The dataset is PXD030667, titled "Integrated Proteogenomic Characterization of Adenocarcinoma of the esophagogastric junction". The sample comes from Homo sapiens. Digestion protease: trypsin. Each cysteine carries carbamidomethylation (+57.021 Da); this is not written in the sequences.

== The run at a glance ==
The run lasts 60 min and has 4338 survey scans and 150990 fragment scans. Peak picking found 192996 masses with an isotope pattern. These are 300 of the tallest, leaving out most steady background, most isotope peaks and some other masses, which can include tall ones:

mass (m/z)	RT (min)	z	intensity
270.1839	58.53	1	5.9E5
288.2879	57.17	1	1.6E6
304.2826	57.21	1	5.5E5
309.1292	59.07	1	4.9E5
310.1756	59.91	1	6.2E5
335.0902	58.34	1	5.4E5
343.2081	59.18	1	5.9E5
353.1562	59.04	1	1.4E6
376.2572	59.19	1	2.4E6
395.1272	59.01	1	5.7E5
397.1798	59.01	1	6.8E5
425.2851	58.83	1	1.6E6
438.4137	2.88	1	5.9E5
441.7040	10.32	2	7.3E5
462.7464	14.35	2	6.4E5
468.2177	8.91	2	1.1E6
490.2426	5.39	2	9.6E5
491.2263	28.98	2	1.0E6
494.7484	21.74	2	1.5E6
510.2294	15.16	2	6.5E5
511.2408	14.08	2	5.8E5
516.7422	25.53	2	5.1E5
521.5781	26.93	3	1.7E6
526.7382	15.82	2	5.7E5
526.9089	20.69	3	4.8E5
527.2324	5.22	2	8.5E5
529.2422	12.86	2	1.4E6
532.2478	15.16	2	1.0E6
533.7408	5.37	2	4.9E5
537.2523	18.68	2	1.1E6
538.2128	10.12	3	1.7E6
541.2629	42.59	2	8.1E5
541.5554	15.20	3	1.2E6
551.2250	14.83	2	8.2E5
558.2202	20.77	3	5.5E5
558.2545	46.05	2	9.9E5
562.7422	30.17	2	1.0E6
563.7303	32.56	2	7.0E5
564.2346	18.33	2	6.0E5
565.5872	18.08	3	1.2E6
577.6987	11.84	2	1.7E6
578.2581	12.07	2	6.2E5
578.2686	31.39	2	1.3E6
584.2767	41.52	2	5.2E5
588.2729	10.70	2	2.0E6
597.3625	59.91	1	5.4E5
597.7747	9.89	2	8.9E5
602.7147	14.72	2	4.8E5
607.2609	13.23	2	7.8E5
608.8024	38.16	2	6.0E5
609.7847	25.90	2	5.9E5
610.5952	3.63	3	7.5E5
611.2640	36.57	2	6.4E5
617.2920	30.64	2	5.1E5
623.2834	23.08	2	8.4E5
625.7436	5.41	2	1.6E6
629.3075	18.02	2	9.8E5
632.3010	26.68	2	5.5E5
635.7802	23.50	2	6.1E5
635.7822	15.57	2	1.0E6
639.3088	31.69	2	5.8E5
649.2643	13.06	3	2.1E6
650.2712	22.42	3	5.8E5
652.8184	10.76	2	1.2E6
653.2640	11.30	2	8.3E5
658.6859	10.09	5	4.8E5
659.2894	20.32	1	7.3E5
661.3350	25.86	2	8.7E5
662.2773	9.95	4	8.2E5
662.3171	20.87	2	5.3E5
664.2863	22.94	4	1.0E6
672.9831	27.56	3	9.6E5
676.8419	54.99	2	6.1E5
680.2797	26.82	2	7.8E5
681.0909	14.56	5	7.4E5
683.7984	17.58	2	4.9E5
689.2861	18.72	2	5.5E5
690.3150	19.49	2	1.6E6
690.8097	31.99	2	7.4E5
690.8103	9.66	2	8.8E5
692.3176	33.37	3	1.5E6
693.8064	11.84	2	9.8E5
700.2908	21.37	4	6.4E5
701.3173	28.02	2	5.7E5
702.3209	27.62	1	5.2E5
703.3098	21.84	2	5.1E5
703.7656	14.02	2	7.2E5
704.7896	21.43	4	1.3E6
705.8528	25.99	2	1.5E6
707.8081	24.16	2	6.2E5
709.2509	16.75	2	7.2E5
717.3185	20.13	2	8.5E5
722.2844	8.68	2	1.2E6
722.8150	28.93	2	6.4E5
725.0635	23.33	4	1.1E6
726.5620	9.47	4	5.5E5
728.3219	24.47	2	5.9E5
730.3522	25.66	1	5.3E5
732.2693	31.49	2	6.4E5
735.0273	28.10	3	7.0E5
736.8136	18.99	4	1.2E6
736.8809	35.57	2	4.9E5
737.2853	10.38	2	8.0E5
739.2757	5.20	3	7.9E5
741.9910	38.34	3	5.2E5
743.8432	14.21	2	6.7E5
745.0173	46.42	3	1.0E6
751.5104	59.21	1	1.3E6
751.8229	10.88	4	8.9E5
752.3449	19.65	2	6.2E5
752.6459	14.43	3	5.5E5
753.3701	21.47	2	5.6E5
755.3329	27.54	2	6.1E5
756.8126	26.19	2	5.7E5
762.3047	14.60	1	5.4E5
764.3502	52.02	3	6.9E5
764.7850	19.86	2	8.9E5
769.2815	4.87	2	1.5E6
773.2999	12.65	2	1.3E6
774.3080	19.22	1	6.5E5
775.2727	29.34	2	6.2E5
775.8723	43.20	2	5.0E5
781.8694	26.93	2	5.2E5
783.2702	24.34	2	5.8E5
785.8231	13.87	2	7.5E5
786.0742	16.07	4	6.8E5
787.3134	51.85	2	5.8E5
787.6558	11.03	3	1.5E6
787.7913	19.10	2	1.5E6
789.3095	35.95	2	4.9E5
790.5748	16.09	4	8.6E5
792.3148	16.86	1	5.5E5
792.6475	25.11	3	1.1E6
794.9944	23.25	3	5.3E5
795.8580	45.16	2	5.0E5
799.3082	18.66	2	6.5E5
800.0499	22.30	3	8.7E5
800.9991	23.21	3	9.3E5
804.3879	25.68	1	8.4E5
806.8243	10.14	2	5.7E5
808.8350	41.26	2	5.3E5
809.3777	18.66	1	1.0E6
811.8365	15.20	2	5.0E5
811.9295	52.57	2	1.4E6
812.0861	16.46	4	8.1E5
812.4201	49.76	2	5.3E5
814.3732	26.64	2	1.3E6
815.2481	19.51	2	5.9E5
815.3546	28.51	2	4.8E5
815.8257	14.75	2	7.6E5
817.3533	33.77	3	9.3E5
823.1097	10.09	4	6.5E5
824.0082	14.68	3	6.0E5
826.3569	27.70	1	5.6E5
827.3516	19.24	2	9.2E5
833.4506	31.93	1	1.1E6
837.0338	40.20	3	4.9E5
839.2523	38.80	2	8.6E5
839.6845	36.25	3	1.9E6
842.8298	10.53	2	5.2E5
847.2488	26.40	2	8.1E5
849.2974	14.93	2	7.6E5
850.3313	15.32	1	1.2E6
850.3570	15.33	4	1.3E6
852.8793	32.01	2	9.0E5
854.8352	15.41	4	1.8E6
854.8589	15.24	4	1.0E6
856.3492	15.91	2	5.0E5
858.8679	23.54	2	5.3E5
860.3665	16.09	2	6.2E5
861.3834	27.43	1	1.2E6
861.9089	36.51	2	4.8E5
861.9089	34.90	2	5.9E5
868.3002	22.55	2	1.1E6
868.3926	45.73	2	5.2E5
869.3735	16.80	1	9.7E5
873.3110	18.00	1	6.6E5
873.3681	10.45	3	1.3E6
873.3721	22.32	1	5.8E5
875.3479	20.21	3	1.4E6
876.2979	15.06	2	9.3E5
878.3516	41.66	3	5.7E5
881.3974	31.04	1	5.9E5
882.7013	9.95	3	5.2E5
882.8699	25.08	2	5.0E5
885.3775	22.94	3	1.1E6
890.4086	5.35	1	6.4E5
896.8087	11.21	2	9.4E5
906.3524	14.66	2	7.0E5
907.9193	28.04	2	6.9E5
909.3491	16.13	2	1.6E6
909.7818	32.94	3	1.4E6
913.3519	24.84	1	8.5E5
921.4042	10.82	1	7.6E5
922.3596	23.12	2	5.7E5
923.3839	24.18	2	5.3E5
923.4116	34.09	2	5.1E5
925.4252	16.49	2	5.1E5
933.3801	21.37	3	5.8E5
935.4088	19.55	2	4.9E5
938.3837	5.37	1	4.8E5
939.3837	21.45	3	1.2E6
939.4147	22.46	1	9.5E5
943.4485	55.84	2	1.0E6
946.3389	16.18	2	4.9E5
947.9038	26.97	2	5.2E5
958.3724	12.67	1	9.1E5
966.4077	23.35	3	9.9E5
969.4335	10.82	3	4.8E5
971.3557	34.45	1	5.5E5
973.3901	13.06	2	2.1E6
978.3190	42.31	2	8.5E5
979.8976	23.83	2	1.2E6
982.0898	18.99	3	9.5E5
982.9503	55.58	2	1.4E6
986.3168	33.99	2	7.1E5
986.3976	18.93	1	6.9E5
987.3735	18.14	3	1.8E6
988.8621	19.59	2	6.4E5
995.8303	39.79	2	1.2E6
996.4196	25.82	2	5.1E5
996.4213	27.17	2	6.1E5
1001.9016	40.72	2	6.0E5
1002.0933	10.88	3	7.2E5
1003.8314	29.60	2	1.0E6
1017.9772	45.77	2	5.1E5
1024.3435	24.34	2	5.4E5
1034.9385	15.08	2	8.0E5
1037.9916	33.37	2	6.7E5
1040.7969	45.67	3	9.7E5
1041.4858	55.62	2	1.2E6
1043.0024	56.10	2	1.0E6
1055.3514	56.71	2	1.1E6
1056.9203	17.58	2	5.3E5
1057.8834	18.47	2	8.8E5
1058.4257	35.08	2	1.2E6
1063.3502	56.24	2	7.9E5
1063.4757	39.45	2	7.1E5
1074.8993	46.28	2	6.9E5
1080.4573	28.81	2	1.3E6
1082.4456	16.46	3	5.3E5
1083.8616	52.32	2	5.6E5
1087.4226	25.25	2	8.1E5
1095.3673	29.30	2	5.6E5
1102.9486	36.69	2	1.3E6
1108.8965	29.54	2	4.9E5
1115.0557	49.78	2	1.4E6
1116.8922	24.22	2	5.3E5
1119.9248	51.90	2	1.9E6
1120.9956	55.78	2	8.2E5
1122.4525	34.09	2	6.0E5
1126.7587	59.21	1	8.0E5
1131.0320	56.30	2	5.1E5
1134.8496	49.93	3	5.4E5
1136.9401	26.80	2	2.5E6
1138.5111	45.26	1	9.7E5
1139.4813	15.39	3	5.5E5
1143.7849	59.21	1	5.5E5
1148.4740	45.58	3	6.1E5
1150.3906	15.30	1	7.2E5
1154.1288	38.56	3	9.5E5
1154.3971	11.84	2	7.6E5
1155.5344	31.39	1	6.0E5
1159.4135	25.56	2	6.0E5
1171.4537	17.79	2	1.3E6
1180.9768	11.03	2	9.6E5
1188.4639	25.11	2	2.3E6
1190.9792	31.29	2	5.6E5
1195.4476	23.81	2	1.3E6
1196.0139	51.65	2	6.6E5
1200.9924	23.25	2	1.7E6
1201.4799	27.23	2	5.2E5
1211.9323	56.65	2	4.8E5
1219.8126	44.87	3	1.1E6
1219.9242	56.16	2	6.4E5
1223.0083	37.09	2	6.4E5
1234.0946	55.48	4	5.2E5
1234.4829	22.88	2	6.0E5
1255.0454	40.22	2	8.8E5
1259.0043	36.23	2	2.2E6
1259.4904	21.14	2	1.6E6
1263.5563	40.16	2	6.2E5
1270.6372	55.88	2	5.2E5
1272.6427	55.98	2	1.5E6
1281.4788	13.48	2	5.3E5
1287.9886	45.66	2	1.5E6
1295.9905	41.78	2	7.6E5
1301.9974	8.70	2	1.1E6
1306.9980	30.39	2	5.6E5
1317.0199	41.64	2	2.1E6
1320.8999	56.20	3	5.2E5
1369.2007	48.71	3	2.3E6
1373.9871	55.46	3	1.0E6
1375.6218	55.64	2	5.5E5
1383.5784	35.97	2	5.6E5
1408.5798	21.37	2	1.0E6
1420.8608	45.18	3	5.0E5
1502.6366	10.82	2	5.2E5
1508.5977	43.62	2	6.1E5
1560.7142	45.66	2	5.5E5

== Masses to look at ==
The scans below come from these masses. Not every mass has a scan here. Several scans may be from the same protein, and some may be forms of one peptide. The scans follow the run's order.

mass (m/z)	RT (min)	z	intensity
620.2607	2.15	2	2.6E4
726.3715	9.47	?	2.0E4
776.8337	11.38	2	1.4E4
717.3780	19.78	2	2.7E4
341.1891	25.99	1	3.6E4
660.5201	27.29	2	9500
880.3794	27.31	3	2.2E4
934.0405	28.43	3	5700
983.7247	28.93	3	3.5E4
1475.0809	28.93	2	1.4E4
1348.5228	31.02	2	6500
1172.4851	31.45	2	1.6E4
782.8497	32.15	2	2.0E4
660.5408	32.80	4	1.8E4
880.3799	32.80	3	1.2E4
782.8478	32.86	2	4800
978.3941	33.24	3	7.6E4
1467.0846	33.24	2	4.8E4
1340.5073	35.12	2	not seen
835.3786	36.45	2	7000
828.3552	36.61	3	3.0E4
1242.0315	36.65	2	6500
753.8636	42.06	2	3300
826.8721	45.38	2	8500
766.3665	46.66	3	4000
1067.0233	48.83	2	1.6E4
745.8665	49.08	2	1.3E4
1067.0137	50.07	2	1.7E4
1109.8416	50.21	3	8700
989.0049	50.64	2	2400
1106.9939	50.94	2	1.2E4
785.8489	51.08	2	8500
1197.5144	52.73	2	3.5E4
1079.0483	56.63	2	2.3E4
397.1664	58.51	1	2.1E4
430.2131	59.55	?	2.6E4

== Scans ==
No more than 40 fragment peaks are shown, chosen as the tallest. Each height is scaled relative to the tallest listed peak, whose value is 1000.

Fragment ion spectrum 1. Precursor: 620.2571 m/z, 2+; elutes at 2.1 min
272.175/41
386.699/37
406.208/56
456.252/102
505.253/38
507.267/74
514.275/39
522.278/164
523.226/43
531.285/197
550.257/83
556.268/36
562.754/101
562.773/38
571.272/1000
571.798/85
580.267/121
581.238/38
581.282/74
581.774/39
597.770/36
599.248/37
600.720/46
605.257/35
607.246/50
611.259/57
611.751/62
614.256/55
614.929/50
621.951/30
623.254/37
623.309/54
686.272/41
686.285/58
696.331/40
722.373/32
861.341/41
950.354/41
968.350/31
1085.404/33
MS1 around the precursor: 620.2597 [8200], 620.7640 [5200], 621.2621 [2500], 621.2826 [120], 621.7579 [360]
Best candidate: RRS(+79.97)HS(+79.97)PSPR (85%)
Source protein: Zinc finger protein 638 (ZNF638, Q14966)
Annotation: y2 = 272.175, y4 = 456.252, y5 = 623.254, b7 = 968.350, b4-H2O = 599.248, b5-H3PO4 = 686.285, b7-H2O = 950.354, precursor-H3PO4^2+ = 571.272, precursor-H2O^2+ = 611.259, precursor-NH3^2+ = 611.751

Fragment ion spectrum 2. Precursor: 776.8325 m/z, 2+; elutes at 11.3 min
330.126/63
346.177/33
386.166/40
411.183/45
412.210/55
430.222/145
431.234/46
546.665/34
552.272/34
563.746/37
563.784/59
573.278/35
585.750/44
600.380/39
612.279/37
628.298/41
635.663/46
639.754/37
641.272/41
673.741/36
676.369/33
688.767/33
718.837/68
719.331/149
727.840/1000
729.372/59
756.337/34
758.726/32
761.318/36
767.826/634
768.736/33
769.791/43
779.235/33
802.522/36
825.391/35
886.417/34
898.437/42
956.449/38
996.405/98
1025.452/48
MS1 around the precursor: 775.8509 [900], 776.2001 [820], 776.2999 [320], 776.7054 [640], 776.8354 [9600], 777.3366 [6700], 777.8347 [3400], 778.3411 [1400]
Best candidate: EAEVQGDRAS(+79.97)PGEK (90%)
Source protein: Periaxin (PRX, Q9BXM0)
Annotation: y4 = 430.222, y9 = 996.405, y11^2+ = 612.279, b3 = 330.126, b9 = 956.449, y4-H2O = 412.210, y9-H3PO4 = 898.437, b4-H2O = 411.183, b10-H3PO4 = 1025.452, precursor-H3PO4^2+ = 727.840, precursor-H2O^2+ = 767.826

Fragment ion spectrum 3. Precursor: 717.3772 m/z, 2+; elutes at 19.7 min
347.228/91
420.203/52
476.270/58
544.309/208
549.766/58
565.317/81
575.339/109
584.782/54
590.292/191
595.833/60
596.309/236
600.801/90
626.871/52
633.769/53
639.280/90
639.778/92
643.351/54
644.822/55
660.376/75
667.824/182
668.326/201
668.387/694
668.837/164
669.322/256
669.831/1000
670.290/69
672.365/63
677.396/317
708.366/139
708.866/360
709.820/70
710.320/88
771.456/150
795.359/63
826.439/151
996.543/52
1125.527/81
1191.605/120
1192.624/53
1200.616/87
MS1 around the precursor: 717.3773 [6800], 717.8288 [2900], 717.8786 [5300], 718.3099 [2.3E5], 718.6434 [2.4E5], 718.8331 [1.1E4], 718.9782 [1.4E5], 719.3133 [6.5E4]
Best candidate: NKPRS(+79.97)PVVELSK (99%)
Source protein: Beta-adrenergic receptor kinase 1 (GRK2, P25098)
Annotation: y3 = 347.228, y4 = 476.270, y5 = 575.339, y7 = 771.456, y10 = 1191.605, y10^2+ = 596.309, b10 = 1200.616, b10^2+ = 600.801, b5-H3PO4 = 565.317, precursor-H3PO4^2+ = 668.387, precursor-H2O^2+ = 708.366, precursor-NH3^2+ = 708.866

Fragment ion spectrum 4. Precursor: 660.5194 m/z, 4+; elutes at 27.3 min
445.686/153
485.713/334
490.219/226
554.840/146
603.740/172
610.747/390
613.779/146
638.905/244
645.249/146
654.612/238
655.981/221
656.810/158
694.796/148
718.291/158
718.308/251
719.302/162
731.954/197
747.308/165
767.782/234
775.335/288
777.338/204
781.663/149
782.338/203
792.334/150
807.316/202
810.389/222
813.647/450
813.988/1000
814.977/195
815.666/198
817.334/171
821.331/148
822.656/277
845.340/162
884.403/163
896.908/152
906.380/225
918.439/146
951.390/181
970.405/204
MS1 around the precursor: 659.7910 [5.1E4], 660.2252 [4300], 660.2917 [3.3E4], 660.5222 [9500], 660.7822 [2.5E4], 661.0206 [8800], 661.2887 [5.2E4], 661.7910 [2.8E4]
Best candidate: SISDGHSWHVPDS(+79.97)PSCPEHHYK (35%); or SISDGHSWHVPDSPS(+79.97)CPEHHYK (15%)
Source protein: Nesprin-2 (SYNE2, Q8WXH0), if the peptide is right
Annotation (first sequence): y6 = 810.389, y7 = 970.405, y7^2+ = 485.713, y20^3+ = 813.647, y12-H3PO4^2+ = 718.308, y20^3+ isotope = 813.988

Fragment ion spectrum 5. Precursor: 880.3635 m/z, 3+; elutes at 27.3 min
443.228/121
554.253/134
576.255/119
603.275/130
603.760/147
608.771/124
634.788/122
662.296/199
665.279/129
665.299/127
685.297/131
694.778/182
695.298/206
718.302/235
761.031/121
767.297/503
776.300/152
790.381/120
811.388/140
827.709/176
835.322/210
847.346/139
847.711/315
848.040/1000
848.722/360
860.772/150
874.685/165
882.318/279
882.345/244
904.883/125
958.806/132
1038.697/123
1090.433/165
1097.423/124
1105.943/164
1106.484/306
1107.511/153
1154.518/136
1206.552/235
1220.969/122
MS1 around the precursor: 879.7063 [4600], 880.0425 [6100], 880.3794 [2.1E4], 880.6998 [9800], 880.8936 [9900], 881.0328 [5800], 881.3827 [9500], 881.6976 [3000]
Best candidate: SISDGHSWHVPDS(+79.97)PSCPEHHYK (35%); or SISDGHSWHVPDSPS(+79.97)CPEHHYK (25%)
Source protein: Nesprin-2 (SYNE2, Q8WXH0), if the peptide is right
Annotation (first sequence): y9 = 1154.518, y12^2+ = 767.297, y17^2+ = 1090.433, b10 = 1106.484, b15^2+ = 835.322, y12-H3PO4^2+ = 718.302, precursor-H3PO4^3+ = 847.711, precursor-NH3^3+ = 874.685

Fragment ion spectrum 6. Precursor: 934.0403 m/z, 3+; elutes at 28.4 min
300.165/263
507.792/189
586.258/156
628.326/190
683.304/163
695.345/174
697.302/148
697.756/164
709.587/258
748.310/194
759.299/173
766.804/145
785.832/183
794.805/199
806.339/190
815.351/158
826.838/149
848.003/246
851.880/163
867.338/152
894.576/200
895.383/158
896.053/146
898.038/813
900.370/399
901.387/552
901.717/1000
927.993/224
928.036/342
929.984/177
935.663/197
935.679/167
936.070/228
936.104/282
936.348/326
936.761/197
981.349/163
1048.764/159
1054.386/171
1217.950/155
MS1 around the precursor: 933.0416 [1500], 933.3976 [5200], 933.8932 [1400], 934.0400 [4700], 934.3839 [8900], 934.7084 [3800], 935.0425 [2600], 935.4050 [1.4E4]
Best candidate: HDKDMEEDRAS(+79.97)SSS(+79.97)GTIVQEAYGK (10%); or HDKDMEEDRAS(+79.97)SSSGT(+79.97)IVQEAYGK (10%); or HDKDMEEDRAS(+79.97)SS(+79.97)SGTIVQEAYGK (10%); or HDKDMEEDRAS(+79.97)S(+79.97)SSGTIVQEAYGK (5%)
Source protein: Nesprin-2 (SYNE2, Q8WXH0), if the peptide is right
Annotation (first sequence): y6 = 695.345, b11^2+ = 697.756, y16-H3PO4^2+ = 851.880, b7-H2O = 867.338, precursor-H3PO4^3+ = 901.387, precursor-H2O^3+ = 928.036, precursor-H3PO4^3+ isotope = 901.717

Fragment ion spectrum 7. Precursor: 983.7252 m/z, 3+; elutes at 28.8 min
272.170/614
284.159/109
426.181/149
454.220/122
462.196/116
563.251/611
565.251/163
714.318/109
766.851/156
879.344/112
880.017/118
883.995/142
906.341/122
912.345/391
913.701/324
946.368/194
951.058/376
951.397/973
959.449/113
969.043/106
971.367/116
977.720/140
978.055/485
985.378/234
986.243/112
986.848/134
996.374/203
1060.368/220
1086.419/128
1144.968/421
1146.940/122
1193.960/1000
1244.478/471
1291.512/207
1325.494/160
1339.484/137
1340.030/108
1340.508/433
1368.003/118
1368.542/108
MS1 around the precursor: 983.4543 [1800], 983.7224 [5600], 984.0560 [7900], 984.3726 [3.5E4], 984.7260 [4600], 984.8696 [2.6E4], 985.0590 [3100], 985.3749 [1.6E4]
Best candidate: LTSCTPGLEDEKEAS(+79.97)ENETDM(+15.99)EDPR (80%); or LTSCTPGLEDEKEASENET(+79.97)DM(+15.99)EDPR (5%)
Source protein: Nesprin-2 (SYNE2, Q8WXH0)
Annotation (first sequence): y2 = 272.170, y7 = 879.344, y17^2+ = 1060.368, y20^2+ = 1193.960, y21^2+ = 1244.478, y23^2+ = 1368.003, y23^3+ = 912.345, b4 = 462.196, b5 = 563.251, b9 = 959.449, b17^2+ = 971.367, b19^2+ = 1086.419, b23^2+ = 1339.484, y16-H2O^2+ = 986.848, y20-H3PO4^2+ = 1144.968, b3-H2O = 284.159, precursor-H3PO4^3+ = 951.058, precursor-H2O^3+ = 977.720, precursor-NH3^3+ = 978.055, precursor-H3PO4^3+ isotope = 951.397

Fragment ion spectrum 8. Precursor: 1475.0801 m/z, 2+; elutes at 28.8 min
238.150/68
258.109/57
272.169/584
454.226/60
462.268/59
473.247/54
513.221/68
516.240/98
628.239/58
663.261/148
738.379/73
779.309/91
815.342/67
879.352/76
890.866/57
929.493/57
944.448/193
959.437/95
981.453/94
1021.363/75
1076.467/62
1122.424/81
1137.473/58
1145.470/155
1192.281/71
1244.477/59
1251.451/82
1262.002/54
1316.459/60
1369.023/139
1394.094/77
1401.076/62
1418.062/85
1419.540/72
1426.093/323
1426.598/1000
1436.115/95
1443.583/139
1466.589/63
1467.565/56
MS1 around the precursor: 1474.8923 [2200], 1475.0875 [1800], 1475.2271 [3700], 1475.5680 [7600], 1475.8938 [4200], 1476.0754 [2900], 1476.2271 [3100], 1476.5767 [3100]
Best candidate: LTSCTPGLEDEKEAS(+79.97)ENETDM(+15.99)EDPR (85%)
Source protein: Nesprin-2 (SYNE2, Q8WXH0)
Annotation: y2 = 272.169, y4 = 516.240, y5 = 663.261, y7 = 879.352, y9 = 1122.424, y10 = 1251.451, y21^2+ = 1244.477, b9 = 959.437, y7-CH4SO = 815.342, precursor-H3PO4^2+ = 1426.093, precursor-H3PO4^2+ isotope = 1426.598

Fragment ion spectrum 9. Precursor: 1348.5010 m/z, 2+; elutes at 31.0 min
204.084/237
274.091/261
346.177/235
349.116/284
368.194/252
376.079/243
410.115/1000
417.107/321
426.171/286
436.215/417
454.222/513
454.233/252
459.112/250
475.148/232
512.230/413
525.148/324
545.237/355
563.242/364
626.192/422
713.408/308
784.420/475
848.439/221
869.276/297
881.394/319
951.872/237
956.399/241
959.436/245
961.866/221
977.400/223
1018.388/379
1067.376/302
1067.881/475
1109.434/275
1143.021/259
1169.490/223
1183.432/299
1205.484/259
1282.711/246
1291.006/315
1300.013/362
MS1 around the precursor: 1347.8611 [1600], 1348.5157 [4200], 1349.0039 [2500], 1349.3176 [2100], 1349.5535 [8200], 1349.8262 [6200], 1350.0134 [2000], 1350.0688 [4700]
Relative to scan 8, this peptide measures about 253.16 Da lighter. Recurring here: that scan's b9. Shifted by that mass: scan 8's y7 to 626.192 (y5 here), y9 to 869.276 (y7 here).
Best candidate: LTSCTPGLEDEKEAS(+79.97)ENETDM(+15.99)ED (90%)
Source protein: Nesprin-2 (SYNE2, Q8WXH0)
Annotation: y3 = 410.115, y4 = 525.148, y5 = 626.192, y7 = 869.276, y18^2+ = 1067.376, b5 = 563.242, b9 = 959.436, y18-H3PO4^2+ = 1018.388, b5-H2O = 545.237, internal-TSC = 349.116, internal-PGLED = 512.230, y18^2+ isotope = 1067.881

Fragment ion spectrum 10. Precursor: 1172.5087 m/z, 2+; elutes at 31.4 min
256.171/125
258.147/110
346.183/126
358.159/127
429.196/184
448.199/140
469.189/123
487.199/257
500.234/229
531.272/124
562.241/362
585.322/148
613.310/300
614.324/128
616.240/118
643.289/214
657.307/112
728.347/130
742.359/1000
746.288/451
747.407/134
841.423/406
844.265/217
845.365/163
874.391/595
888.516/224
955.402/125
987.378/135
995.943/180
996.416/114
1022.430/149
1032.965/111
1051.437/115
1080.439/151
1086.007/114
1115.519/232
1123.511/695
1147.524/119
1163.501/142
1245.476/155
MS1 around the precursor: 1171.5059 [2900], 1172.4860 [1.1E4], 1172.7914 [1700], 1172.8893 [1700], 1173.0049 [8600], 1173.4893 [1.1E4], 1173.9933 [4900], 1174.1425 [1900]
Best candidate: LAAVEEEVEESSVKS(+79.97)DNGDEK (98%)
Source protein: Nesprin-2 (SYNE2, Q8WXH0)
Annotation: y4 = 448.199, y5 = 562.241, y7 = 844.265, y11 = 1245.476, y19^2+ = 1080.439, b6 = 613.310, b7 = 742.359, b8 = 841.423, y2-H2O = 258.147, y7-H3PO4 = 746.288, y8-H3PO4 = 874.391, y11-H3PO4 = 1147.524, a6 = 585.322, precursor-H3PO4^2+ = 1123.511, precursor-H2O^2+ = 1163.501, internal-VEE = 358.159, internal-AVEE = 429.196, internal-VEEE = 487.199

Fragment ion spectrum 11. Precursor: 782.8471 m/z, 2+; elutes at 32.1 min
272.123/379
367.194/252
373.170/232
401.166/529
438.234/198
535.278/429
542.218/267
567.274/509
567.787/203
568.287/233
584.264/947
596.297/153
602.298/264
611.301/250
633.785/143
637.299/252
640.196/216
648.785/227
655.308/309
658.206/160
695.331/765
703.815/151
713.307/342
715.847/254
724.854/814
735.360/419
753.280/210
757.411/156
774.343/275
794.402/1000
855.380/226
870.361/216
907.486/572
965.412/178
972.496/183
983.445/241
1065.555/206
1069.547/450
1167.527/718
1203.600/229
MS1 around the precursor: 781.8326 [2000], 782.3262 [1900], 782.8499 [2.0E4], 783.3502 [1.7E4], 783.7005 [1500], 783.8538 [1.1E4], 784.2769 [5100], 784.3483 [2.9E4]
Best candidate: ASSSS(+79.97)GTIVQEAYGK (80%); or ASSS(+79.97)SGTIVQEAYGK (15%)
Source protein: Nesprin-2 (SYNE2, Q8WXH0)
Annotation (first sequence): y3 = 367.194, y4 = 438.234, y5 = 567.274, y6 = 695.331, y7 = 794.402, y8 = 907.486, y10 = 1065.555, y13^2+ = 703.815, b7 = 658.206, b9 = 870.361, y11-H3PO4^2+ = 567.787, y12-H3PO4^2+ = 611.301, b7-H2O = 640.196, b8-H2O = 753.280, y11-H3PO4^2+ isotope = 568.287

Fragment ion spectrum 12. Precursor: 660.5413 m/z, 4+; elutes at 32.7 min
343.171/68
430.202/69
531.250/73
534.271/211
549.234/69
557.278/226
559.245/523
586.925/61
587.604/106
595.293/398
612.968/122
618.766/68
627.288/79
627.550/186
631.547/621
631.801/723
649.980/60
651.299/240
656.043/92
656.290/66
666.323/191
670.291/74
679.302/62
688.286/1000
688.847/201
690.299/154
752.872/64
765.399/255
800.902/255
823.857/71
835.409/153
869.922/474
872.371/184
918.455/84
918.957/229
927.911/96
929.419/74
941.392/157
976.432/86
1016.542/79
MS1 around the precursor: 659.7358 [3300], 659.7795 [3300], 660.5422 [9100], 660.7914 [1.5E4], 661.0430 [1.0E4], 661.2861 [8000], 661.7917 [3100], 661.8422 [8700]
Best candidate: RGESEEPSS(+79.97)PQSLCHLVAPGHER (85%)
Source protein: Nesprin-2 (SYNE2, Q8WXH0)
Annotation: y5 = 595.293, y6 = 666.323, y7 = 765.399, y14^2+ = 800.902, y14^3+ = 534.271, y16^2+ = 927.911, y17^2+ = 976.432, y17^3+ = 651.299, b3 = 343.171, b4 = 430.202, b5 = 559.245, b6 = 688.286, b8 = 872.371, y15-H3PO4^2+ = 835.409, b9-H3PO4 = 941.392, a5 = 531.250, precursor-H2O^4+ = 656.043, precursor-NH3^4+ = 656.290

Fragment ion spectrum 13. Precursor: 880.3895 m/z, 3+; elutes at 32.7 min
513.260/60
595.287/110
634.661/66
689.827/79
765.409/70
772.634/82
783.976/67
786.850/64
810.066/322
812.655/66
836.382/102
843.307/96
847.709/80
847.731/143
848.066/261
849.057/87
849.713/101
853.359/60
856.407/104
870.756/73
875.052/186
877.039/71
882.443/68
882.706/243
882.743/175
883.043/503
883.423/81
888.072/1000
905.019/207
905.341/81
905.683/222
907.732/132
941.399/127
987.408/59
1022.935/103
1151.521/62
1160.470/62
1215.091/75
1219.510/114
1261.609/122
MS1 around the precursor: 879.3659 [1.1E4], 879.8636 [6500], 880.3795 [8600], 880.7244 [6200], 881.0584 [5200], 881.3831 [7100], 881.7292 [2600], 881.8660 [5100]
Best candidate: RGESEEPSS(+79.97)PQSLCHLVAPGHER (30%); or RGESEEPS(+79.97)SPQSLCHLVAPGHER (15%); or RGESEEPSSPQS(+79.97)LCHLVAPGHER (5%); or RGES(+79.97)EEPSSPQSLCHLVAPGHER (5%)
Source protein: Nesprin-2 (SYNE2, Q8WXH0), if the peptide is right
Annotation (first sequence): y5 = 595.287, y7 = 765.409, b17^2+ = 987.408, b18^2+ = 1022.935, b9-H3PO4 = 941.399, precursor-H3PO4^3+ = 847.731, precursor-H3PO4^3+ isotope = 848.066

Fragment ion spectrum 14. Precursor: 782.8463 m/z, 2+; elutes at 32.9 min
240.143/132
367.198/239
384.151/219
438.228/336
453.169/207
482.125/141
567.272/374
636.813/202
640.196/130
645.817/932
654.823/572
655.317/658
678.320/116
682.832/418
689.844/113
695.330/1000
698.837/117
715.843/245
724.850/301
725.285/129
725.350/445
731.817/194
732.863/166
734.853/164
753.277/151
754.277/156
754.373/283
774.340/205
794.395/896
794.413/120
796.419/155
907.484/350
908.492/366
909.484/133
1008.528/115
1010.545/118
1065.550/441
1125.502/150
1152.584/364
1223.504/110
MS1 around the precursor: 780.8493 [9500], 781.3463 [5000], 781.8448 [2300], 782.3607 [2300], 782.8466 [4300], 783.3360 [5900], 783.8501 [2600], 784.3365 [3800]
Best candidate: ASS(+79.97)SSGTIVQEAYGK (55%); or ASSS(+79.97)SGTIVQEAYGK (30%); or AS(+79.97)SSSGTIVQEAYGK (15%)
Source protein: Nesprin-2 (SYNE2, Q8WXH0)
Annotation (first sequence): y3 = 367.198, y4 = 438.228, y5 = 567.272, y6 = 695.330, y7 = 794.413, y8 = 907.484, y9 = 1008.528, y10 = 1065.550, y11 = 1152.584, y13-H3PO4^2+ = 654.823, b5-H2O = 482.125, b7-H2O = 640.196, b8-H2O = 753.277, precursor-NH3^2+ = 774.340, y8 isotope = 908.492

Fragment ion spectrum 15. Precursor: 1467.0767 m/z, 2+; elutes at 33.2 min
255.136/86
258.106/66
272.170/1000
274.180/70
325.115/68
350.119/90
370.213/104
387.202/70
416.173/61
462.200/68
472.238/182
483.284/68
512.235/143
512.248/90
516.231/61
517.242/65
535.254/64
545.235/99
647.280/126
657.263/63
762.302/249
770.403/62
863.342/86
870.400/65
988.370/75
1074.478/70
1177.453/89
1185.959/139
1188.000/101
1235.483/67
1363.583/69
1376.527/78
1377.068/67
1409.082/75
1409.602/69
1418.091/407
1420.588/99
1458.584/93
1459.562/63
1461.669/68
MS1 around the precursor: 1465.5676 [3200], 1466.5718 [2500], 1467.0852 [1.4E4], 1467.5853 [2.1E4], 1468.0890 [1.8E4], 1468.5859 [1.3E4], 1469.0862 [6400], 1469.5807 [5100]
Against scan 9, the neutral mass is about 237.15 Da heavier. Moved by the same mass, divided by the ion's charge: that scan's y3 to 647.280 (y5 here), y4 to 762.302 (y6 here), y5 to 863.342 (y7 here), y18^2+ to 1185.959 (y20^2+ here).
Best candidate: LTSCTPGLEDEKEAS(+79.97)ENETDMEDPR (90%)
Source protein: Nesprin-2 (SYNE2, Q8WXH0)
Annotation: y2 = 272.170, y3 = 387.202, y5 = 647.280, y6 = 762.302, y7 = 863.342, y10 = 1235.483, y20^2+ = 1185.959, b4 = 462.200, b10 = 1074.478, y20-NH3^2+ = 1177.453, b5-H2O = 545.235, a3 = 274.180, precursor-H3PO4^2+ = 1418.091, precursor-NH3^2+ = 1458.584, internal-PGLED = 512.235

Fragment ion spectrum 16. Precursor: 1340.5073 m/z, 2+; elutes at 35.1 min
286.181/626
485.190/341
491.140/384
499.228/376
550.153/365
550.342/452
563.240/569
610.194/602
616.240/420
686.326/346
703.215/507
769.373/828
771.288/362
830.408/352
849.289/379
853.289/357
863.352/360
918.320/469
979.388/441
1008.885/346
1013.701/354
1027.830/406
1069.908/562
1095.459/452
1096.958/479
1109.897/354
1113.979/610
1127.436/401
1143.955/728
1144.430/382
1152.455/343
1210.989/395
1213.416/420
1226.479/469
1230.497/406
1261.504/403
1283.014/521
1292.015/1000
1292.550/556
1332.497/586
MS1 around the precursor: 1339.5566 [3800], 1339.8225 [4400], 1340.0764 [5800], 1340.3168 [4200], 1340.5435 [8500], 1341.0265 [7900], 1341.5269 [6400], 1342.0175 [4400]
Against scan 9, the neutral mass is about 15.99 Da lighter. The peaks in common include scan 9's b5. Moved by the same mass: that scan's y5 to 610.194, y7 to 853.289.
Best candidate: LTSCTPGLEDEKEAS(+79.97)ENETDMED (50%)
Source protein: Nesprin-2 (SYNE2, Q8WXH0), if the peptide is right
Annotation: y5 = 610.194, y7 = 853.289, y19^2+ = 1109.897, b5 = 563.240, b8 = 830.408, b20^2+ = 1143.955, y4-H2O = 491.140

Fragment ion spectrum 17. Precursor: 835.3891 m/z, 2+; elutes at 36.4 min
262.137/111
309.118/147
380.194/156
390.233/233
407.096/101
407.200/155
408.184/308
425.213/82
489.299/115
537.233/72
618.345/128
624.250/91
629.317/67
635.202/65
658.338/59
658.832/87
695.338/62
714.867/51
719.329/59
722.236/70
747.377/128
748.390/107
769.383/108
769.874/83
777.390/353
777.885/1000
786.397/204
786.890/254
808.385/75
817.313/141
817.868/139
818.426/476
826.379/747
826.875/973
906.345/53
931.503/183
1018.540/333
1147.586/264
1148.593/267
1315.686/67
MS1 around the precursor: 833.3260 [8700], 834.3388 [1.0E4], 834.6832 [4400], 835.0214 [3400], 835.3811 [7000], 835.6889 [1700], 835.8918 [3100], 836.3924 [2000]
Best candidate: QQS(+79.97)VESLAEEVKDK (99%)
Source protein: Nesprin-2 (SYNE2, Q8WXH0)
Annotation: y2 = 262.137, y3 = 390.233, y4 = 489.299, y5 = 618.345, y6 = 747.377, y7 = 818.426, y8 = 931.503, y9 = 1018.540, y10 = 1147.586, y12-H3PO4 = 1315.686, y12-H3PO4^2+ = 658.338, b3-NH3 = 407.096, b4-H3PO4 = 425.213, b5-NH3 = 635.202, b6-NH3 = 722.236, b8-NH3 = 906.345, precursor-H3PO4^2+ = 786.397, precursor-H2O^2+ = 826.379, precursor-NH3^2+ = 826.875, y10 isotope = 1148.593

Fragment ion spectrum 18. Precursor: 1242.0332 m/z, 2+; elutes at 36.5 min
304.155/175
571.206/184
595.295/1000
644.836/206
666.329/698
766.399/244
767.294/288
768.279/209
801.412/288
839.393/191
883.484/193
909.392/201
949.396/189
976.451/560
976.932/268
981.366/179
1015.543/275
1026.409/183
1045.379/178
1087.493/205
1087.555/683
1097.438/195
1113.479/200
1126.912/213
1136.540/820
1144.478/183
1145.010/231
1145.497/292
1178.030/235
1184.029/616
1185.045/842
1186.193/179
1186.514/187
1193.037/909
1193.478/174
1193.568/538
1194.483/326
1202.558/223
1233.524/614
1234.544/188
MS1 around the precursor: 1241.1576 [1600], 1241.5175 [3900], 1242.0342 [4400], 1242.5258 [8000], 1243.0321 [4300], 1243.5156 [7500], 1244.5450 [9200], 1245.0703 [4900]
Best candidate: GESEEPSSPQS(+79.97)LCHLVAPGHER (45%); or GESEEPS(+79.97)SPQSLCHLVAPGHER (10%); or GESEEPSS(+79.97)PQSLCHLVAPGHER (5%)
Source protein: Nesprin-2 (SYNE2, Q8WXH0), if the peptide is right
Annotation (first sequence): y5 = 595.295, y6 = 666.329, y9 = 1015.543, y11^2+ = 644.836, y17^2+ = 976.451, b16^2+ = 909.392, b11-H3PO4 = 1097.438, precursor-H3PO4^2+ = 1193.037, precursor-NH3^2+ = 1233.524

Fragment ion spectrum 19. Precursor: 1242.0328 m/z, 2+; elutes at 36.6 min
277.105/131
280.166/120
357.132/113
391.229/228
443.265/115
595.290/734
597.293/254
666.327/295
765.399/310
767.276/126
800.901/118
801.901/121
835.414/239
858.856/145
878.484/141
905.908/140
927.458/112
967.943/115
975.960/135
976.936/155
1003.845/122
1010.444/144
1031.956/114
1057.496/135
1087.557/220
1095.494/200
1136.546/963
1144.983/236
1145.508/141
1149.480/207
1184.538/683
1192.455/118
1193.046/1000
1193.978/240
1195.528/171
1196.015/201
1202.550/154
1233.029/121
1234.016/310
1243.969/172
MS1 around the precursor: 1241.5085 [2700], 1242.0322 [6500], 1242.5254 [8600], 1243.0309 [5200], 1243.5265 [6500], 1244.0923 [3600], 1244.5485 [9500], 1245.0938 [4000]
Against scan 12, this peptide measures about 156.09 Da lighter. The peaks in common include scan 12's y5, y6, y7 and y14^2+.
Best candidate: GESEEPSS(+79.97)PQSLCHLVAPGHER (75%); or GESEEPS(+79.97)SPQSLCHLVAPGHER (10%)
Source protein: Nesprin-2 (SYNE2, Q8WXH0)
Annotation (first sequence): y5 = 595.290, y6 = 666.327, y7 = 765.399, y8 = 878.484, y14^2+ = 800.901, y15-H3PO4^2+ = 835.414, y17-H3PO4^2+ = 927.458, y17-NH3^2+ = 967.943, y18-H2O^2+ = 1031.956, precursor-H3PO4^2+ = 1193.046, precursor-H2O^2+ = 1233.029

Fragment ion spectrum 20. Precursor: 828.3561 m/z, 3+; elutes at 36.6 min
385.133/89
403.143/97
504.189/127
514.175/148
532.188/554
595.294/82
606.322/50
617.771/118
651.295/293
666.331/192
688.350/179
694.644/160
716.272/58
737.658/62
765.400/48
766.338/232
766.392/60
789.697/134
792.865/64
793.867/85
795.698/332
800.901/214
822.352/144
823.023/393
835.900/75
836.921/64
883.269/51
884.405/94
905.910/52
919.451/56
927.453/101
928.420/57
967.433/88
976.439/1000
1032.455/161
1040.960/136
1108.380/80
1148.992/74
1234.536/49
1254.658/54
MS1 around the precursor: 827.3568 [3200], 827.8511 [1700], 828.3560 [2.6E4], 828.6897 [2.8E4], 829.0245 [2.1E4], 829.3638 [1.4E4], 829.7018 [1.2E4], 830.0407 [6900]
Relative to scan 12, this peptide measures about 156.09 Da lighter. Shared peaks include that scan's y5, y6, y7, y14^2+ and y17^2+. Shifted by that mass: scan 12's b6 to 532.188 (b5 here), b8 to 716.272 (b7 here).
Best candidate: GESEEPSS(+79.97)PQSLCHLVAPGHER (90%)
Source protein: Nesprin-2 (SYNE2, Q8WXH0)
Annotation: y5 = 595.294, y6 = 666.331, y7 = 765.400, y12^2+ = 688.350, y14^2+ = 800.901, y15^2+ = 884.405, y17^2+ = 976.439, y18^2+ = 1040.960, y20^2+ = 1148.992, y20^3+ = 766.338, b4 = 403.143, b5 = 532.188, b7 = 716.272, b8 = 883.269, b10 = 1108.380, y17-H3PO4^2+ = 927.453, y17-H2O^2+ = 967.433, y18-NH3^2+ = 1032.455, b4-H2O = 385.133, b5-H2O = 514.175, a5 = 504.189, precursor-H3PO4^3+ = 795.698, precursor-H2O^3+ = 822.352

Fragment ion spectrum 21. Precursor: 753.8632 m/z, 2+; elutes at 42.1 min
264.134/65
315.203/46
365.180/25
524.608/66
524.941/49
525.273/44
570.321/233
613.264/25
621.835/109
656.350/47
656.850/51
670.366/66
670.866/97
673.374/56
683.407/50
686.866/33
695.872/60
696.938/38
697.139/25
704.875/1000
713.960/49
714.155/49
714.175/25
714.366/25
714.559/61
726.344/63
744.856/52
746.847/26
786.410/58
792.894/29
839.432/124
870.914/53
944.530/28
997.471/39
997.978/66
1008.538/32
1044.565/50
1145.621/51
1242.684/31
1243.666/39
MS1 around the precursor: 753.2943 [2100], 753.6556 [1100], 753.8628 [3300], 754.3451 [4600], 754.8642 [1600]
Best candidate: S(+79.97)PPTTM(+15.99)LLPASPAK (99%)
Source protein: HMG domain-containing protein 4 (HMGXB4, Q9UGU5)
Annotation: y3 = 315.203, y6 = 570.321, y7 = 683.407, y10 = 1044.565, y11 = 1145.621, y12 = 1242.684, y12^2+ = 621.835, y13^2+ = 670.366, b3-H3PO4 = 264.134, b4-H3PO4 = 365.180, b6-H3PO4 = 613.264, b7-H3PO4 = 726.344, b8-H3PO4 = 839.432, precursor-H3PO4^2+ = 704.875, precursor-H2O^2+ = 744.856, y13^2+ isotope = 670.866

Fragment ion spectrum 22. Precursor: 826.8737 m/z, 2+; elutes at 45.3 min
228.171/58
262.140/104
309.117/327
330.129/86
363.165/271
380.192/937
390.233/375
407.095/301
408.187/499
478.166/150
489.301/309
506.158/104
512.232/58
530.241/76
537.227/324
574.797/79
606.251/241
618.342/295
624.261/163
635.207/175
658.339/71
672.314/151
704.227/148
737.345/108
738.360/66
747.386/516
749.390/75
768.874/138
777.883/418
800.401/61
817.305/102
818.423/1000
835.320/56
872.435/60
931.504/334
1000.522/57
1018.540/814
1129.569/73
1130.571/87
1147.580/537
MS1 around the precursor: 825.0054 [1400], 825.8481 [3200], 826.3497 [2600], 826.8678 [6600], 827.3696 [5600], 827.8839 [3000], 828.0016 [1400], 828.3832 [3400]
Compared with scan 17, the neutral mass is about 17.03 Da lighter. Shared peaks include that scan's y3, y4, y5, y6, y7, y8, y9 and y10.
Best candidate: (-17.03)-QQS(+79.97)VESLAEEVKDK (99%)
Source protein: Nesprin-2 (SYNE2, Q8WXH0)
Annotation: y2 = 262.140, y3 = 390.233, y4 = 489.301, y5 = 618.342, y6 = 747.386, y7 = 818.423, y8 = 931.504, y9 = 1018.540, y10 = 1147.580, b3 = 407.095, b4 = 506.158, b5 = 635.207, b7 = 835.320, y9-H2O = 1000.522, y10-H2O = 1129.569, y12-H3PO4^2+ = 658.339, b3-H3PO4 = 309.117, b4-H3PO4 = 408.187, b5-H3PO4 = 537.227, b6-H3PO4 = 624.261, b6-H2O = 704.227, b7-H3PO4 = 737.345, b7-H2O = 817.305, a4 = 478.166, precursor-H3PO4^2+ = 777.883, internal-VK = 228.171, internal-AEE = 330.129, y10-H2O isotope = 1130.571

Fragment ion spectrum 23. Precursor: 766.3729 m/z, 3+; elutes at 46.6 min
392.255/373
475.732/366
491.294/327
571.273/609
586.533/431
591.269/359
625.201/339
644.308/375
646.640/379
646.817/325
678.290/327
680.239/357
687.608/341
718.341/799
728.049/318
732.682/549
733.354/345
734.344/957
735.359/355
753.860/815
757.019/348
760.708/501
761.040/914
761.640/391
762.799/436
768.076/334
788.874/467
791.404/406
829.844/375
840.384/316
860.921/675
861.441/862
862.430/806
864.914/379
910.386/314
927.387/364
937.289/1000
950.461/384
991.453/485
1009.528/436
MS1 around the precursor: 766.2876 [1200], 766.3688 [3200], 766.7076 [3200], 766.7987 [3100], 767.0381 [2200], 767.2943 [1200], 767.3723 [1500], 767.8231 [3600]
Best candidate: RPRSPPSS(+79.97)PVFFASPSPTFR (30%); or RPRS(+79.97)PPSSPVFFASPSPTFR (20%); or RPRSPPS(+79.97)SPVFFASPSPTFR (5%)
Source protein: Isoform 2 of 3',5'-cyclic-AMP phosphodiesterase 4A (PDE4A, P27815-2), if the peptide is right
Annotation (first sequence): y7 = 791.404, y8 = 862.430, b10^2+ = 571.273, b12^2+ = 718.341, b13^2+ = 753.860, b3-H2O = 392.255, b14-NH3^2+ = 788.874, precursor-NH3^3+ = 760.708, precursor-NH3^3+ isotope = 761.040

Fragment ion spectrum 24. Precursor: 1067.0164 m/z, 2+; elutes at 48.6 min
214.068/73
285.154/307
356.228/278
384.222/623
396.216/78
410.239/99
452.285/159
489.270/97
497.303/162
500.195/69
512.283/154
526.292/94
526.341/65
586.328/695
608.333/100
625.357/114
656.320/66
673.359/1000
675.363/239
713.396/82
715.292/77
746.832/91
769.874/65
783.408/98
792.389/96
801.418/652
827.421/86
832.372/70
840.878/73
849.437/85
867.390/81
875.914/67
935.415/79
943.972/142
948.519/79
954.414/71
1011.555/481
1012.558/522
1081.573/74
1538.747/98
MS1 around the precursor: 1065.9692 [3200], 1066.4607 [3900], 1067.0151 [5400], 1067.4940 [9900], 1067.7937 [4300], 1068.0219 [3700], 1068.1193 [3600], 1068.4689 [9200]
Best candidate: GLNVIGASDQS(+79.97)PLQSPSNLR (95%)
Source protein: Pleckstrin homology domain-containing family A member 5 (PLEKHA5, Q9HAU0)
Annotation: y4 = 489.270, y5 = 586.328, y6 = 673.359, y7 = 801.418, y9 = 1011.555, b3 = 285.154, b4 = 384.222, b5 = 497.303, b7 = 625.357, b9 = 827.421, y7-H2O = 783.408, y15-H3PO4 = 1538.747, y15-H3PO4^2+ = 769.874, b7-NH3 = 608.333, a4 = 356.228, y9 isotope = 1012.558

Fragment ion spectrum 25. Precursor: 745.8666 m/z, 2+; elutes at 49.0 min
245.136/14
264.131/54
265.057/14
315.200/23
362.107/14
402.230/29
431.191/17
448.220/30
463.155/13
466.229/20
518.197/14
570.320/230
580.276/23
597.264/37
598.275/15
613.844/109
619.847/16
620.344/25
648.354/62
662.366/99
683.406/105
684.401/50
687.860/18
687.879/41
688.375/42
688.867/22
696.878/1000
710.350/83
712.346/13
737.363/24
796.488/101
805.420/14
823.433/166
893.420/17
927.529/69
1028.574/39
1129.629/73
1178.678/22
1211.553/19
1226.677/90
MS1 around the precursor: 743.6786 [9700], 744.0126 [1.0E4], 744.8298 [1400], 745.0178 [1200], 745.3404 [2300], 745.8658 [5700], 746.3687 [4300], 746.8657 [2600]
Against scan 21, this peptide measures about 15.99 Da lighter. The peaks in common include scan 21's y3, y6 and y7. Moved by the same mass, divided by the ion's charge: that scan's y10 to 1028.574, y11 to 1129.629, y12 to 1226.677, y12^2+ to 613.844, y13^2+ to 662.366.
Best candidate: S(+79.97)PPTTMLLPASPAK (99%)
Source protein: HMG domain-containing protein 4 (HMGXB4, Q9UGU5)
Annotation: y3 = 315.200, y4 = 402.230, y6 = 570.320, y7 = 683.406, y8 = 796.488, y9 = 927.529, y10 = 1028.574, y11 = 1129.629, y12 = 1226.677, y12^2+ = 613.844, y13^2+ = 662.366, b2 = 265.057, b3 = 362.107, b4 = 463.155, b3-H3PO4 = 264.131, b5-H3PO4 = 466.229, b6-H3PO4 = 597.264, b7-H3PO4 = 710.350, b8-H3PO4 = 823.433, precursor-H3PO4^2+ = 696.878, precursor-NH3^2+ = 737.363, internal-PTTM = 431.191

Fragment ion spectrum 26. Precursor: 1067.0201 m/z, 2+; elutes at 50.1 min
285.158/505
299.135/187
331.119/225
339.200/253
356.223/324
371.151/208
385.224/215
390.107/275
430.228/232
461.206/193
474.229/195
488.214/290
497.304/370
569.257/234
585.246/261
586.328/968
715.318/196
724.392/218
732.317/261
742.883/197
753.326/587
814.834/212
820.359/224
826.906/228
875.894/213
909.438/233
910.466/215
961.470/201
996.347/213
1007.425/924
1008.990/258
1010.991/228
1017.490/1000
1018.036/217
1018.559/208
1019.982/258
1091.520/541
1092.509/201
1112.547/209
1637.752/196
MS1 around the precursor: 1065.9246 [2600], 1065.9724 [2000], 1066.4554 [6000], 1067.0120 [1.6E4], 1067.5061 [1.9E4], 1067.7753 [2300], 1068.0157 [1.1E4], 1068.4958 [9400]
The same precursor as scan 24, but 2 min later. A modification may sit on another residue here, which would move the fragments between the two sites. The peaks in common include scan 24's b3, b5 and y5.
Best candidate: GLNVIGASDQSPLQS(+79.97)PSNLR (90%)
Source protein: Pleckstrin homology domain-containing family A member 5 (PLEKHA5, Q9HAU0)
Annotation: y5 = 586.328, y6 = 753.326, y9 = 1091.520, b3 = 285.158, b5 = 497.304, precursor-H3PO4^2+ = 1018.036, internal-PSN = 299.135, internal-PLQ = 339.200

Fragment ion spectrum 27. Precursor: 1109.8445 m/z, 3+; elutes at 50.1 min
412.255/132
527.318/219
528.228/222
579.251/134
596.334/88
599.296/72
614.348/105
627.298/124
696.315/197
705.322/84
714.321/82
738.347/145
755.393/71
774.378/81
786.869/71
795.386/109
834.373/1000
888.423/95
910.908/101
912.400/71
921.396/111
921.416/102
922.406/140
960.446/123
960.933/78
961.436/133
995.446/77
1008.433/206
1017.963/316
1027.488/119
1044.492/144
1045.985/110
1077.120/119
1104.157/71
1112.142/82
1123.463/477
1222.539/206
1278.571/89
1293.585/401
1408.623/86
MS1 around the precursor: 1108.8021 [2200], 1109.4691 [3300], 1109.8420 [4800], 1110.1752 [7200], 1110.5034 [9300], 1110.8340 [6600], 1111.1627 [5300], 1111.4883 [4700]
Best candidate: LAQTLSCNYNQPSLDDVSVVDSSPASS(+79.97)PPAK (85%)
Source protein: Nesprin-2 (SYNE2, Q8WXH0)
Annotation: y4 = 412.255, y5 = 579.251, y8 = 834.373, y10 = 1008.433, y11 = 1123.463, y12 = 1222.539, y14 = 1408.623, y20^2+ = 1017.963, b5 = 527.318, b6 = 614.348, b7 = 774.378, b8 = 888.423, b11 = 1293.585, y19-NH3^2+ = 960.933, b6-H2O = 596.334, precursor-NH3^3+ = 1104.157, internal-PSLDD = 528.228, internal-PSLDDV = 627.298, y19-NH3^2+ isotope = 961.436

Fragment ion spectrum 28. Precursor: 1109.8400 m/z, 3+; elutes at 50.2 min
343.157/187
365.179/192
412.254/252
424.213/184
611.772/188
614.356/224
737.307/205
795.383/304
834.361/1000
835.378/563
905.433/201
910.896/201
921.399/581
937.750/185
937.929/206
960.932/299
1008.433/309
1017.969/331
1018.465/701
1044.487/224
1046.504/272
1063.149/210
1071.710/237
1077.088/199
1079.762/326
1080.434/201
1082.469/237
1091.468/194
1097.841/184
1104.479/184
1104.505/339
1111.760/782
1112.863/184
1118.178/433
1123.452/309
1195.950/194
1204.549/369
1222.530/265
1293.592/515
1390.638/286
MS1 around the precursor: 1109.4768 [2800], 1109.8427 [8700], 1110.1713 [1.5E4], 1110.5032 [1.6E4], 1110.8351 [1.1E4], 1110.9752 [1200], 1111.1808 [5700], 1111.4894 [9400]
The same precursor as scan 27 and at about the same time. Recurring here: that scan's b6, b11, y4, y8, y10, y11, y12 and y20^2+.
Best candidate: LAQTLSCNYNQPSLDDVSVVDSSPASS(+79.97)PPAK (70%); or LAQTLSCNYNQPSLDDVSVVDSSPAS(+79.97)SPPAK (20%)
Source protein: Nesprin-2 (SYNE2, Q8WXH0)
Annotation (first sequence): y4 = 412.254, y8 = 834.361, y9 = 921.399, y10 = 1008.433, y11 = 1123.452, y12 = 1222.530, y12^2+ = 611.772, y20^2+ = 1017.969, b6 = 614.356, b11 = 1293.592, b12 = 1390.638, y19-NH3^2+ = 960.932, internal-SSPA = 343.157, y20^2+ isotope = 1018.465

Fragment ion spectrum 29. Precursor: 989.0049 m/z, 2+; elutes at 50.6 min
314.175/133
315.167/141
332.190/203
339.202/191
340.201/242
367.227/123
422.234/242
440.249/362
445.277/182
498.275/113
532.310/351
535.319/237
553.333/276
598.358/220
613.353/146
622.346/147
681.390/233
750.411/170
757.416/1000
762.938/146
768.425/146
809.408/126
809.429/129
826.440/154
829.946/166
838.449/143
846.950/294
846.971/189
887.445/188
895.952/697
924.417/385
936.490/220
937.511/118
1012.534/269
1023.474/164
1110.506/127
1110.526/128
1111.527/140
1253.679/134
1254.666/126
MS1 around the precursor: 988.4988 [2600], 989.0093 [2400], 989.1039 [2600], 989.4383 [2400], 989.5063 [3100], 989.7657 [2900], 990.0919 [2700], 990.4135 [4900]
Best candidate: SVPAGLTLQSVS(+79.97)PQSLQGK (99%)
Source protein: Pleckstrin homology domain-containing family A member 5 (PLEKHA5, Q9HAU0)
Annotation: y3 = 332.190, y4 = 445.277, y5 = 532.310, y7 = 757.416, y8 = 924.417, y9 = 1023.474, y10 = 1110.526, y17^2+ = 895.952, y3-NH3 = 315.167, y8-H3PO4 = 826.440, y10-H3PO4 = 1012.534, y12-H3PO4 = 1253.679, y17-H3PO4^2+ = 846.971, y17-NH3^2+ = 887.445, y18-H2O^2+ = 936.490, b10-NH3 = 937.511, internal-PAGL = 339.202, internal-PAGLT = 440.249, internal-PAGLTL = 553.333, y10 isotope = 1111.527

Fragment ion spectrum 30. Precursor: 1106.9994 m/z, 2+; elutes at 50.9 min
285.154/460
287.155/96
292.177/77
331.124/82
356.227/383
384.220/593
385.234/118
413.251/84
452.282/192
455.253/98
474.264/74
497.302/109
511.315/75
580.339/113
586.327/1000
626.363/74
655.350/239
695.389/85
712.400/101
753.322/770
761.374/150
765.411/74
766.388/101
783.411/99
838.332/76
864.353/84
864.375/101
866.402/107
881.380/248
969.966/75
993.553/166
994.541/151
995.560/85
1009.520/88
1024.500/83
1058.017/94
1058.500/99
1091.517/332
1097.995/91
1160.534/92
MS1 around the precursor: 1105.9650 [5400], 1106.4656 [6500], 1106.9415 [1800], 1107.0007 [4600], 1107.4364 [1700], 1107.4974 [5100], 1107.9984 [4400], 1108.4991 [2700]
Compared with scan 26, this peptide measures about 79.96 Da heavier. Recurring here: that scan's b3, b5, y5, y6 and y9.
Best candidate: GLNVIGASDQS(+79.97)PLQS(+79.97)PSNLR (80%); or GLNVIGAS(+79.97)DQSPLQS(+79.97)PSNLR (5%)
Source protein: Pleckstrin homology domain-containing family A member 5 (PLEKHA5, Q9HAU0)
Annotation (first sequence): y5 = 586.327, y6 = 753.322, y7 = 881.380, y9 = 1091.517, b3 = 285.154, b4 = 384.220, b5 = 497.302, b8 = 712.400, y6-H3PO4 = 655.350, y7-H3PO4 = 783.411, y7-NH3 = 864.353, y10-H3PO4 = 1160.534, y16-H3PO4^2+ = 866.402, b11-H3PO4 = 1024.500, a4 = 356.227, precursor-H3PO4^2+ = 1058.017, precursor-H2O^2+ = 1097.995, internal-SDQ = 331.124

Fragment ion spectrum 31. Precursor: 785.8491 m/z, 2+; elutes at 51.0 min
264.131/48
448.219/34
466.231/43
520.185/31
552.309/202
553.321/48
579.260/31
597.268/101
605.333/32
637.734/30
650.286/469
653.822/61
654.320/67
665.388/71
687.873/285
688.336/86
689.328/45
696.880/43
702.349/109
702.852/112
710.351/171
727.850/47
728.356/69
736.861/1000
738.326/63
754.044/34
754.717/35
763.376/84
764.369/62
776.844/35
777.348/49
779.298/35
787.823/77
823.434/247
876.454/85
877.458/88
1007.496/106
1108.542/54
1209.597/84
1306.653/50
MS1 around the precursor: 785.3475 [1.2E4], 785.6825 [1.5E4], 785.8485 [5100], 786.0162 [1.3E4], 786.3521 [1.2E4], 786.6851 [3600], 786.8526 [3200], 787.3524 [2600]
Compared with scan 25, this peptide measures about 79.97 Da heavier. Shifted by that mass: scan 25's y6 to 650.286, y7 to 763.376, y8 to 876.454, y9 to 1007.496, y10 to 1108.542.
Best candidate: S(+79.97)PPTTMLLPAS(+79.97)PAK (99%)
Source protein: HMG domain-containing protein 4 (HMGXB4, Q9UGU5)
Annotation: y6 = 650.286, y7 = 763.376, y8 = 876.454, y9 = 1007.496, y10 = 1108.542, y11 = 1209.597, y12 = 1306.653, y12^2+ = 653.822, y13^2+ = 702.349, y6-H3PO4 = 552.309, y7-H3PO4 = 665.388, b3-H3PO4 = 264.131, b5-H3PO4 = 466.231, b6-H3PO4 = 597.268, b7-H3PO4 = 710.351, b8-H3PO4 = 823.434, precursor-H3PO4^2+ = 736.861, precursor-H2O^2+ = 776.844, y12^2+ isotope = 654.320, y13^2+ isotope = 702.852, precursor-H2O^2+ isotope = 777.348, y8 isotope = 877.458

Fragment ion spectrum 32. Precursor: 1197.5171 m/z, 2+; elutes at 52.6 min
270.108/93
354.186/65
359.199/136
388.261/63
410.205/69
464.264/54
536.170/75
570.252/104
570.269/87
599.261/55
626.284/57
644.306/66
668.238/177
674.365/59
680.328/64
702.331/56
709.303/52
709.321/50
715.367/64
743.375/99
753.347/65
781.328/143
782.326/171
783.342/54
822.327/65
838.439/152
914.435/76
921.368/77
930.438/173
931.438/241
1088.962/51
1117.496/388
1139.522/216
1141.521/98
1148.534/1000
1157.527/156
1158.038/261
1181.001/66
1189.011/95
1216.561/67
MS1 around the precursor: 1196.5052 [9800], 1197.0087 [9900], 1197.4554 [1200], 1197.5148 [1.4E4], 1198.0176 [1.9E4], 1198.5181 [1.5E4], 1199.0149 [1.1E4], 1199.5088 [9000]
Best candidate: RQS(+79.97)TDLPTGWEEAYTFEGAR (80%); or RQST(+79.97)DLPTGWEEAYTFEGAR (10%)
Source protein: Pleckstrin homology domain-containing family A member 5 (PLEKHA5, Q9HAU0)
Annotation (first sequence): y6 = 680.328, y8 = 914.435, b5 = 668.238, b6 = 781.328, b3-H3PO4 = 354.186, b5-H3PO4 = 570.269, precursor-H3PO4^2+ = 1148.534, precursor-NH3^2+ = 1189.011

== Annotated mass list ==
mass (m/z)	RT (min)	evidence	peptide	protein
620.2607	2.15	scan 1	RRS(+79.97)HS(+79.97)PSPR	ZNF638
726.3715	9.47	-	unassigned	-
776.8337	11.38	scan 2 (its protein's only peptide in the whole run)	EAEVQGDRAS(+79.97)PGEK	PRX (rests on one peptide)
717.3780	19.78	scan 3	NKPRS(+79.97)PVVELSK	GRK2
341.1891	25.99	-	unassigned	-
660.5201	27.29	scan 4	SISDGHSWHVPDS(+79.97)PSCPEHHYK (only a guess)	SYNE2, if the peptide is right
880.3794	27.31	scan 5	SISDGHSWHVPDS(+79.97)PSCPEHHYK (only a guess)	SYNE2, if the peptide is right
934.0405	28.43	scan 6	HDKDMEEDRAS(+79.97)SSS(+79.97)GTIVQEAYGK (only a guess)	SYNE2, if the peptide is right
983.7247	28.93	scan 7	LTSCTPGLEDEKEAS(+79.97)ENETDM(+15.99)EDPR (site uncertain)	SYNE2
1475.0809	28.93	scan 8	LTSCTPGLEDEKEAS(+79.97)ENETDM(+15.99)EDPR	SYNE2
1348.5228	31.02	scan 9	LTSCTPGLEDEKEAS(+79.97)ENETDM(+15.99)ED	SYNE2
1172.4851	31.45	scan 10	LAAVEEEVEESSVKS(+79.97)DNGDEK	SYNE2
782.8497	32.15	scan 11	ASSSS(+79.97)GTIVQEAYGK (site uncertain)	SYNE2
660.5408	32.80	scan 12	RGESEEPSS(+79.97)PQSLCHLVAPGHER	SYNE2
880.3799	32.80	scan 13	RGESEEPSS(+79.97)PQSLCHLVAPGHER (only a guess)	SYNE2, if the peptide is right
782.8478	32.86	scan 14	ASS(+79.97)SSGTIVQEAYGK (site uncertain)	SYNE2
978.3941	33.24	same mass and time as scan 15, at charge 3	LTSCTPGLEDEKEAS(+79.97)ENETDMEDPR	SYNE2
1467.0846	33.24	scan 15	LTSCTPGLEDEKEAS(+79.97)ENETDMEDPR	SYNE2
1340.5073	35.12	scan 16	LTSCTPGLEDEKEAS(+79.97)ENETDMED (uncertain)	SYNE2, if the peptide is right
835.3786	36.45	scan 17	QQS(+79.97)VESLAEEVKDK	SYNE2
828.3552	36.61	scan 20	GESEEPSS(+79.97)PQSLCHLVAPGHER	SYNE2
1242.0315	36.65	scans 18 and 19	GESEEPSS(+79.97)PQSLCHLVAPGHER (site uncertain)	SYNE2
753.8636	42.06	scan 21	S(+79.97)PPTTM(+15.99)LLPASPAK	HMGXB4
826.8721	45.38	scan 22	(-17.03)-QQS(+79.97)VESLAEEVKDK	SYNE2
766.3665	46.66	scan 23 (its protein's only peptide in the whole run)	RPRSPPSS(+79.97)PVFFASPSPTFR (only a guess)	PDE4A, if the peptide is right (rests on one peptide)
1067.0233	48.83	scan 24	GLNVIGASDQS(+79.97)PLQSPSNLR	PLEKHA5
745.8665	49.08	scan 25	S(+79.97)PPTTMLLPASPAK	HMGXB4
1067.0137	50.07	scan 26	GLNVIGASDQSPLQS(+79.97)PSNLR	PLEKHA5
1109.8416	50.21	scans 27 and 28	LAQTLSCNYNQPSLDDVSVVDSSPASS(+79.97)PPAK	SYNE2
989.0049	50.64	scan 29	SVPAGLTLQSVS(+79.97)PQSLQGK	PLEKHA5
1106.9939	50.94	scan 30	GLNVIGASDQS(+79.97)PLQS(+79.97)PSNLR (site uncertain)	PLEKHA5
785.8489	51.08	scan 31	S(+79.97)PPTTMLLPAS(+79.97)PAK	HMGXB4
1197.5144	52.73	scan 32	RQS(+79.97)TDLPTGWEEAYTFEGAR (site uncertain)	PLEKHA5
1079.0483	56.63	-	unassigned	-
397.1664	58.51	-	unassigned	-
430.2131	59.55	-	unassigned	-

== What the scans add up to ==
- Scans 7, 8, 9, 10, 11, 12, 14, 15, 17, 19, 20, 22, 27 and 28: 8 peptides of Nesprin-2 (SYNE2, Q8WXH0). These scans cover residues 140-170, 2779-2792, 4112-4132, 4155-4169, 6347-6371 and 6381-6403 of its 6885 residues. Scans 4, 5, 6, 13, 16 and 18 may belong here too.
- Scans 24, 26, 29, 30 and 32: 3 peptides of Pleckstrin homology domain-containing family A member 5 (PLEKHA5, Q9HAU0). These scans cover residues 53-72, 596-614 and 923-942 of its 1116 residues.